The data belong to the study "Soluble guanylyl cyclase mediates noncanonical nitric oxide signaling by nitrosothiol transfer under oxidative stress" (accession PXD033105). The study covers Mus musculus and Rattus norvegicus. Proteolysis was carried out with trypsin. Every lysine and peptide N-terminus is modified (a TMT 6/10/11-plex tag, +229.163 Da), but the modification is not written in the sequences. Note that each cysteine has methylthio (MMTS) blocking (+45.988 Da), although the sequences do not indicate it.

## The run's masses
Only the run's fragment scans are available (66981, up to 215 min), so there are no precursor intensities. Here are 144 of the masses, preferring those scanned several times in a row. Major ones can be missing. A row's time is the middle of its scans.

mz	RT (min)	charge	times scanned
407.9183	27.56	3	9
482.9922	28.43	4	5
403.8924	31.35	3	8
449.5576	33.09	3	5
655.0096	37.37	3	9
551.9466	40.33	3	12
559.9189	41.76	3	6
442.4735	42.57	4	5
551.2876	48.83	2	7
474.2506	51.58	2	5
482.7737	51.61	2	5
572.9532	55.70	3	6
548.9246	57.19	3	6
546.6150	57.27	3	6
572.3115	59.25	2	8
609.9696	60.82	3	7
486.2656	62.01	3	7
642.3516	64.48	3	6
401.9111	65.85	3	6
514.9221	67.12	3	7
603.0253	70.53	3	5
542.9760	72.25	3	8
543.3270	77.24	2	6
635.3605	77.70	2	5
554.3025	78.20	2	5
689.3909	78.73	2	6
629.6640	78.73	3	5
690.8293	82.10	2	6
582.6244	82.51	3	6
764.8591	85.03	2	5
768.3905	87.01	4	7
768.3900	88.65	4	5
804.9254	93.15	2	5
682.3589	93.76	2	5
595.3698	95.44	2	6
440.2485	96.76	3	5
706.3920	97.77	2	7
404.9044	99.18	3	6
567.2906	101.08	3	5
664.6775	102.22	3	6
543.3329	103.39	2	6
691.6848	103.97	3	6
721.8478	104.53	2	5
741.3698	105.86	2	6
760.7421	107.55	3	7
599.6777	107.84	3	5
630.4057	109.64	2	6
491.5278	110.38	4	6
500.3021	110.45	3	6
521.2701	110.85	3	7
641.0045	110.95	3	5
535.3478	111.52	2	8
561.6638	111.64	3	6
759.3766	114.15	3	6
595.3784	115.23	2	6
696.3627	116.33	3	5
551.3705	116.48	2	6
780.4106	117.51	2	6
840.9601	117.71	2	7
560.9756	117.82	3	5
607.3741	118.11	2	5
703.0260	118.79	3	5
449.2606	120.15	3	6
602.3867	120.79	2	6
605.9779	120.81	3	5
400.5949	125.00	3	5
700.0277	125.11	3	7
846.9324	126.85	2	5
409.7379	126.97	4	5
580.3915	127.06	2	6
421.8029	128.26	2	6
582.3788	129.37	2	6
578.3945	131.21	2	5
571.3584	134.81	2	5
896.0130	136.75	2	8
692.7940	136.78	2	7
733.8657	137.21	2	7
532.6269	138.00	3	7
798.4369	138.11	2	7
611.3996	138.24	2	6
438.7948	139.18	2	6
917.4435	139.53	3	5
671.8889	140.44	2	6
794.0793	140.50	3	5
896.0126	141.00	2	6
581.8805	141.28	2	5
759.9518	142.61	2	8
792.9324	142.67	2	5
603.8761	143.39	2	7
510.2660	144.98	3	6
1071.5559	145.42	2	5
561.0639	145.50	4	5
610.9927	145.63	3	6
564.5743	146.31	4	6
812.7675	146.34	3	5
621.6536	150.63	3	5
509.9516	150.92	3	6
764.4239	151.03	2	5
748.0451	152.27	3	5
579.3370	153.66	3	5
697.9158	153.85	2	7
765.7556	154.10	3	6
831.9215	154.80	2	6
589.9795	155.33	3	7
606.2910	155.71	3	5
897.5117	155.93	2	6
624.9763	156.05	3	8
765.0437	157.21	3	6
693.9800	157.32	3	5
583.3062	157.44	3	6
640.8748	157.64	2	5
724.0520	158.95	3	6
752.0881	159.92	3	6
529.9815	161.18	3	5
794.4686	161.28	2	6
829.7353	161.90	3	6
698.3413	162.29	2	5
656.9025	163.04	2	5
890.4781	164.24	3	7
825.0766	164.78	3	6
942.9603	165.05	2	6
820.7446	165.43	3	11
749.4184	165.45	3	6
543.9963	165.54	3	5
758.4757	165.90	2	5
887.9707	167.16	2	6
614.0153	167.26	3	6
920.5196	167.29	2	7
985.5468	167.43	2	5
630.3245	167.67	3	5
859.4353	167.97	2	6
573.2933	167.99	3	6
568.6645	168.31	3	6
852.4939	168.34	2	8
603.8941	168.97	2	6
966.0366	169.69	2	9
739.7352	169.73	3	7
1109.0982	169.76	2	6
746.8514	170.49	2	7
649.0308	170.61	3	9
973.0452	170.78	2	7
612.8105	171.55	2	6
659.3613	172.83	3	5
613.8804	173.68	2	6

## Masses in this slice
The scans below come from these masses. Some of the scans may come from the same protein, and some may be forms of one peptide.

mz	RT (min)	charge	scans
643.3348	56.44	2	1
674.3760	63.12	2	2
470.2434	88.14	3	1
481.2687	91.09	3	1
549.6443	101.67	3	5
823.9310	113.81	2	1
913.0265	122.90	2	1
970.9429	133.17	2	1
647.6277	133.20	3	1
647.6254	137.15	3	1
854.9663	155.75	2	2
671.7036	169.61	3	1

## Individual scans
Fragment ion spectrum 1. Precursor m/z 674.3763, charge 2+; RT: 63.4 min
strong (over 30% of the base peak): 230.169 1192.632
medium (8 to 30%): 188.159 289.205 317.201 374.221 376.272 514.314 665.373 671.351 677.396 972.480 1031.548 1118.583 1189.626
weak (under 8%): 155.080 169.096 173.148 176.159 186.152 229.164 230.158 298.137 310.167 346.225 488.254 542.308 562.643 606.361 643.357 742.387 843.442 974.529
Suggested sequence: SGPAEATEK [almost certain]
From: C-type mannose receptor 2 (Mrc2, Q4TU93, Rattus norvegicus)
Labelled peaks: 155.080 = int GP | 169.096 = int PA | 230.169 = tag ion | 289.205 = a1 | 298.137 = int PAE | 317.201 = b1 | 346.225 = a2 | 374.221 = b2 | 376.272 = y1 | 514.314 = a4 | 542.308 = b4 | 606.361 = y3 | 643.357 = a5 | 665.373 = prec-H2O^2 | 671.351 = b5 | 677.396 = y4 | 742.387 = b6 | 972.480 = b8 | 974.529 = y7 | 1031.548 = y8

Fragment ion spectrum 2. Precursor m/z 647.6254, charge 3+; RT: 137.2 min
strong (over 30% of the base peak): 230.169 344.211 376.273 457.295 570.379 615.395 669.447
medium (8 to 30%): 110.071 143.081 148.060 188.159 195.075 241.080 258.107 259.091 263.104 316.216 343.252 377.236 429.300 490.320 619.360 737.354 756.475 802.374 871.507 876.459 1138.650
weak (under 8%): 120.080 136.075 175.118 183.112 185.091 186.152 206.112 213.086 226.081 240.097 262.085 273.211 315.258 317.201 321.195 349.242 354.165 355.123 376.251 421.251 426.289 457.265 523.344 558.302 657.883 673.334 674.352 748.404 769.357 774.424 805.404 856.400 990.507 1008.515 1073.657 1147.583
Suggested sequence: NILVSDM(ox)EM(ox)NEQQE [almost certain]
From: C-type mannose receptor 2 (Mrc2, Q4TU93, Rattus norvegicus)
Labelled peaks: 148.060 = y1 | 230.169 = tag ion | 258.107 = y2-H2O | 259.091 = y2-NH3 | 316.216 = a1 | 344.211 = b1 | 429.300 = a2 | 457.295 = b2 | 570.379 = b3 | 669.447 = b4 | 756.475 = b5 | 871.507 = b6 | 1147.583 = b8

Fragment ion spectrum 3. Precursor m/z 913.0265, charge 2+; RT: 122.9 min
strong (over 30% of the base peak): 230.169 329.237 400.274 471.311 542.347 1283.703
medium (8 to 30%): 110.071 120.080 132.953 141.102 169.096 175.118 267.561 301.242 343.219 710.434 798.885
Suggested sequence: VAAAPAPAPAPAPEPLR [highly likely]
From: Myosin light chain 4 (Myl4, P17209, Rattus norvegicus)
Labelled peaks: 141.102 = int AP-CO | 169.096 = int AP | 175.118 = y1 | 230.169 = tag ion | 301.242 = a1 | 329.237 = b1 | 400.274 = b2 | 471.311 = b3 | 542.347 = b4 | 710.434 = b6 | 1283.703 = y13

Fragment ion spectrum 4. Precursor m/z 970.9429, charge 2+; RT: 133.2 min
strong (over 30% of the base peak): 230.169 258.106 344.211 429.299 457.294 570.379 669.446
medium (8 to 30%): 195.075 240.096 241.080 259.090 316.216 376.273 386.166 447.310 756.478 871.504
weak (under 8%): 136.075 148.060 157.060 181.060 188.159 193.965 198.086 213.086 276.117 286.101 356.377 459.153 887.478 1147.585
Same neutral mass as scan 2, in a different charge state, but 4 min earlier. The peaks in common include that scan's b1, b2, b3, b4, b5, b6, b8 and y1.
Suggested sequence: NILVSDM(ox)EM(ox)NEQQE [almost certain]
From: C-type mannose receptor 2 (Mrc2, Q4TU93, Rattus norvegicus)
Labelled peaks: 148.060 = y1 | 230.169 = tag ion | 258.106 = y2-H2O | 259.090 = y2-NH3 | 276.117 = y2 | 316.216 = a1 | 344.211 = b1 | 386.166 = y3-H2O | 429.299 = a2 | 457.294 = b2 | 570.379 = b3 | 669.446 = b4 | 756.478 = b5 | 871.504 = b6 | 1147.585 = b8

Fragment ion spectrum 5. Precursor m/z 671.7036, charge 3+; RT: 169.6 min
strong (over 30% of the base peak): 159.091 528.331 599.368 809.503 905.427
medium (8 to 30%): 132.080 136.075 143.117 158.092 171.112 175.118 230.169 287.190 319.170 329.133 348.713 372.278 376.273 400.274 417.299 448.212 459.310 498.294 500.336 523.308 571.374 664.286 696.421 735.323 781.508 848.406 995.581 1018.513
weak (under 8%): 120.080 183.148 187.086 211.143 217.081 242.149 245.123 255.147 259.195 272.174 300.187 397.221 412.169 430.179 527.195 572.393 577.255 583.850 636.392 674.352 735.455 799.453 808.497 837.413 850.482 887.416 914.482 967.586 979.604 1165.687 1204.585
Suggested sequence: GLQAPLWIGLASEEGSR [almost certain]
From: C-type mannose receptor 2 (Mrc2, Q4TU93, Rattus norvegicus)
Labelled peaks: 143.117 = int IG-CO | 158.092 = y1-NH3 | 159.091 = imm W | 171.112 = int IG | 175.118 = y1 | 183.148 = int PL-CO | 211.143 = int PL | 217.081 = int SE | 230.169 = tag ion | 242.149 = int LQ | 245.123 = y2-NH3 | 259.195 = a1 | 287.190 = b1 | 319.170 = y3 | 372.278 = a2 | 397.221 = int PLW | 400.274 = b2 | 448.212 = y4 | 500.336 = a3 | 528.331 = b3 | 571.374 = a4 | 577.255 = y5 | 599.368 = b4 | 664.286 = y6 | 696.421 = b5 | 735.323 = y7 | 781.508 = a6 | 809.503 = b6 | 848.406 = y8 | 887.416 = y9-H2O | 905.427 = y9 | 967.586 = a7 | 995.581 = b7 | 1018.513 = y10 | 1165.687 = b9 | 1204.585 = y11

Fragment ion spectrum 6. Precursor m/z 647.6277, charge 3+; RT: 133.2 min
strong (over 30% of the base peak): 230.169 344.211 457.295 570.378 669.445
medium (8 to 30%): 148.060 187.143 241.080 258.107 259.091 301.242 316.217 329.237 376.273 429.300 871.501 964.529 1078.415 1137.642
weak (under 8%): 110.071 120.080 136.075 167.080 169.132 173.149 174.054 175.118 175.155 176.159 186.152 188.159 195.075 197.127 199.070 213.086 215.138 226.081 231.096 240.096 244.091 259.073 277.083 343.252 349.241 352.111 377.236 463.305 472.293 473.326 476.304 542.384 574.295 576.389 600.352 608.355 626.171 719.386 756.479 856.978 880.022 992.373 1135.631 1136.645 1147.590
The same precursor as scan 2, but 4 min earlier. The peaks in common include scan 2's b1, b2, b3, b4, b5, b6, b8 and y1.
Suggested sequence: NILVSDM(ox)EM(ox)NEQQE [almost certain]
From: C-type mannose receptor 2 (Mrc2, Q4TU93, Rattus norvegicus)
Labelled peaks: 148.060 = y1 | 226.081 = int NE-H2O | 230.169 = tag ion | 244.091 = int NE | 258.107 = y2-H2O | 259.073 = int M(ox)E-H2O | 259.091 = y2-NH3 | 277.083 = int M(ox)E | 316.217 = a1 | 344.211 = b1 | 429.300 = a2 | 457.295 = b2 | 542.384 = a3 | 570.378 = b3 | 669.445 = b4 | 756.479 = b5 | 871.501 = b6 | 1147.590 = b8

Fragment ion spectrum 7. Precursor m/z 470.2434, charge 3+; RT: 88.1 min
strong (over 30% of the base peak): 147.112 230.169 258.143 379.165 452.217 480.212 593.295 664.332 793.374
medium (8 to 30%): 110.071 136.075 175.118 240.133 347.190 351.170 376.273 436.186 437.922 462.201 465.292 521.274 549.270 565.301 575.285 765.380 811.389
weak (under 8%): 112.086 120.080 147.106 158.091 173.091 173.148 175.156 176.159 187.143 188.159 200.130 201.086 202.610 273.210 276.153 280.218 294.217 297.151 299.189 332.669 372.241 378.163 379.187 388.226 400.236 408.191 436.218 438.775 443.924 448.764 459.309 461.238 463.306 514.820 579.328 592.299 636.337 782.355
Suggested sequence: SWIEALGVCR [more likely than not]
From: C-type mannose receptor 2 (Mrc2, Q4TU93, Rattus norvegicus), if the peptide is right
Labelled peaks: 112.086 = imm R-NH3 | 158.091 = y1-NH3 | 175.118 = y1 | 297.151 = y5^2 | 332.669 = y6^2 | 462.201 = y4-H2O | 480.212 = y4 | 593.295 = y5 | 664.332 = y6 | 793.374 = y7

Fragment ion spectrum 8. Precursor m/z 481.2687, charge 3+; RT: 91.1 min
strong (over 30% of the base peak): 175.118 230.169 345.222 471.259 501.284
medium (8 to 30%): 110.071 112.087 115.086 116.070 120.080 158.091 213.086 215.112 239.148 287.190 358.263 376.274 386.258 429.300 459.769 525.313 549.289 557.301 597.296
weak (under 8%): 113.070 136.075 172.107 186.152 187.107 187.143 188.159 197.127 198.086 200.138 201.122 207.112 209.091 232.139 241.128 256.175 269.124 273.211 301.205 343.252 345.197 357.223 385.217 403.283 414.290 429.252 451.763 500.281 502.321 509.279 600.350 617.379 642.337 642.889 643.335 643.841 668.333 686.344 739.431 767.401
Suggested sequence: GVDVREPDIGR [almost certain]
From: C-type mannose receptor 2 (Mrc2, Q4TU93, Rattus norvegicus)
Labelled peaks: 112.087 = imm R-NH3 | 158.091 = y1-NH3 | 175.118 = y1 | 213.086 = int PD | 215.112 = y2-NH3 | 230.169 = tag ion | 232.139 = y2 | 256.175 = int VR | 287.190 = b1 | 345.222 = y3 | 358.263 = a2 | 385.217 = int VRE | 386.258 = b2 | 471.259 = y8^2 | 501.284 = b3 | 549.289 = b8^2 | 557.301 = y5 | 600.350 = b4 | 668.333 = y6-H2O | 686.344 = y6 | 739.431 = b5-NH3

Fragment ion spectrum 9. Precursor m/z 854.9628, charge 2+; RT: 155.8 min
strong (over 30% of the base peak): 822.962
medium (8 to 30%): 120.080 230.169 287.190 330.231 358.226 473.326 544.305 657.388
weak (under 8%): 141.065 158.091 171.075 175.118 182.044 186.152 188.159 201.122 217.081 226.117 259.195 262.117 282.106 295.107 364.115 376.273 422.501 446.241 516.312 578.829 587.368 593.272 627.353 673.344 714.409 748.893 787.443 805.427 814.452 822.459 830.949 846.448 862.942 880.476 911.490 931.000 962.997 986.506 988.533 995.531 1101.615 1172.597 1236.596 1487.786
Suggested sequence: GAWLGM(ox)NFNPK [almost certain]
From: C-type mannose receptor 2 (Mrc2, Q4TU93, Rattus norvegicus)
Labelled peaks: 120.080 = imm F | 230.169 = tag ion | 259.195 = a1 | 287.190 = b1 | 330.231 = a2 | 358.226 = b2 | 376.273 = y1 | 473.326 = y2 | 516.312 = a3 | 544.305 = b3 | 587.368 = y3 | 657.388 = b4 | 714.409 = b5 | 822.962 = prec-CH4SO^2 | 846.448 = prec-NH3^2 | 911.490 = b7-CH4SO | 988.533 = y7-CH4SO | 1101.615 = y8-CH4SO | 1172.597 = b9-CH4SO | 1236.596 = b9

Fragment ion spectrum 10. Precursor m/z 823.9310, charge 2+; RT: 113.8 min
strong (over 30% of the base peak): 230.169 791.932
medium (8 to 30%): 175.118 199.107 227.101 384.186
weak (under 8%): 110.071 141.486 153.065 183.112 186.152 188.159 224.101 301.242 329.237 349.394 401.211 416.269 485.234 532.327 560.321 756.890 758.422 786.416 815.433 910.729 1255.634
Suggested sequence: VSGSPEVM(ox)LTPER [almost certain]
From: D-2-hydroxyglutarate dehydrogenase, mitochondrial (D2hgdh, P84850, Rattus norvegicus)
Labelled peaks: 175.118 = y1 | 230.169 = tag ion | 301.242 = a1 | 329.237 = b1 | 384.186 = y3-NH3 | 401.211 = y3 | 416.269 = b2 | 485.234 = y4-NH3 | 532.327 = a4 | 560.321 = b4 | 758.422 = a6 | 786.416 = b6 | 791.932 = prec-CH4SO^2

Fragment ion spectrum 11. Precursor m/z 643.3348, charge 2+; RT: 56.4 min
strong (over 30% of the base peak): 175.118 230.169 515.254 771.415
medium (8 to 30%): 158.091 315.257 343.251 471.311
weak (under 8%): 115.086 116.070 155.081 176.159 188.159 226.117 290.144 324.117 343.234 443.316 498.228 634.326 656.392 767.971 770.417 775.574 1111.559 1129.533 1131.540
Suggested sequence: IQGQDPQDR [almost certain]
From: C-type mannose receptor 2 (Mrc2, Q4TU93, Rattus norvegicus)
Labelled peaks: 158.091 = y1-NH3 | 175.118 = y1 | 226.117 = int PQ | 230.169 = tag ion | 290.144 = y2 | 315.257 = a1 | 343.251 = b1 | 443.316 = a2 | 471.311 = b2 | 498.228 = y4-NH3 | 515.254 = y4 | 634.326 = prec-H2O^2 | 656.392 = b4 | 771.415 = b5 | 1111.559 = b8

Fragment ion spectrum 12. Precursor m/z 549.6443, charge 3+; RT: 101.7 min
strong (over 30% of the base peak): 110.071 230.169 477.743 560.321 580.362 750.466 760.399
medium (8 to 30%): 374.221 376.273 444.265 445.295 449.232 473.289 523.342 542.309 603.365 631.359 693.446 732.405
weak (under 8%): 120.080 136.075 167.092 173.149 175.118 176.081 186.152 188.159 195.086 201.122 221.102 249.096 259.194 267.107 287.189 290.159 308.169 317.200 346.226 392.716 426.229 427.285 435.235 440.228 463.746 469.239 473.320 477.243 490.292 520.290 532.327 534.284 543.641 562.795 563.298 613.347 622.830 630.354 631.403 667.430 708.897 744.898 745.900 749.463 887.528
Suggested sequence: GSVSAEHGLGFK [almost certain]
From: D-2-hydroxyglutarate dehydrogenase, mitochondrial (D2hgdh, P84850, Rattus norvegicus)
Labelled peaks: 110.071 = imm H | 120.080 = imm F | 167.092 = int HG-CO | 195.086 = int HG | 230.169 = tag ion | 249.096 = int EH-H2O | 259.194 = a1 | 267.107 = int EH | 287.189 = b1 | 308.169 = int HGL | 346.226 = a2 | 374.221 = b2 | 376.273 = y1 | 440.228 = b7-H2O^2 | 444.265 = y6^2 | 445.295 = a3 | 449.232 = b7^2 | 473.289 = b3 | 477.743 = b8^2 | 523.342 = y2 | 532.327 = a4 | 534.284 = b9^2 | 542.309 = b4-H2O | 543.641 = prec-H2O^3 | 560.321 = b4 | 562.795 = b10^2 | 563.298 = b10^2 isotope | 580.362 = y3 | 603.365 = a5 | 613.347 = b5-H2O | 631.359 = b5 | 693.446 = y4 | 732.405 = a6 | 750.466 = y5 | 760.399 = b6 | 887.528 = y6

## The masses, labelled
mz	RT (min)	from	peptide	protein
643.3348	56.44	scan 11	IQGQDPQDR	Mrc2
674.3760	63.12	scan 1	SGPAEATEK	Mrc2
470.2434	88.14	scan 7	SWIEALGVCR (uncertain)	Mrc2, if the peptide is right
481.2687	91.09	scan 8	GVDVREPDIGR	Mrc2
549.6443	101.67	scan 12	GSVSAEHGLGFK	D2hgdh
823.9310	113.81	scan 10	VSGSPEVM(ox)LTPER	D2hgdh
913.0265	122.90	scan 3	VAAAPAPAPAPAPEPLR	Myl4
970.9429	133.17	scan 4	NILVSDM(ox)EM(ox)NEQQE	Mrc2
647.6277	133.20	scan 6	NILVSDM(ox)EM(ox)NEQQE	Mrc2
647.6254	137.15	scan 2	NILVSDM(ox)EM(ox)NEQQE	Mrc2
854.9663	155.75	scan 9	GAWLGM(ox)NFNPK	Mrc2
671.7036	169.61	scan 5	GLQAPLWIGLASEEGSR	Mrc2

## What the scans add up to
- Scans 1, 2, 4, 5, 6, 8, 9 and 11: 6 peptides of C-type mannose receptor 2 (Mrc2, Q4TU93, Rattus norvegicus). These scans cover residues 812-822, 985-993, 1177-1193, 1325-1335 and 1458-1480 of its 1480 residues. Scan 7 may belong here too.
- Scans 10 and 12: 2 peptides of D-2-hydroxyglutarate dehydrogenase, mitochondrial (D2hgdh, P84850, Rattus norvegicus). These scans cover residues 53-65 and 484-495 of its 535 residues.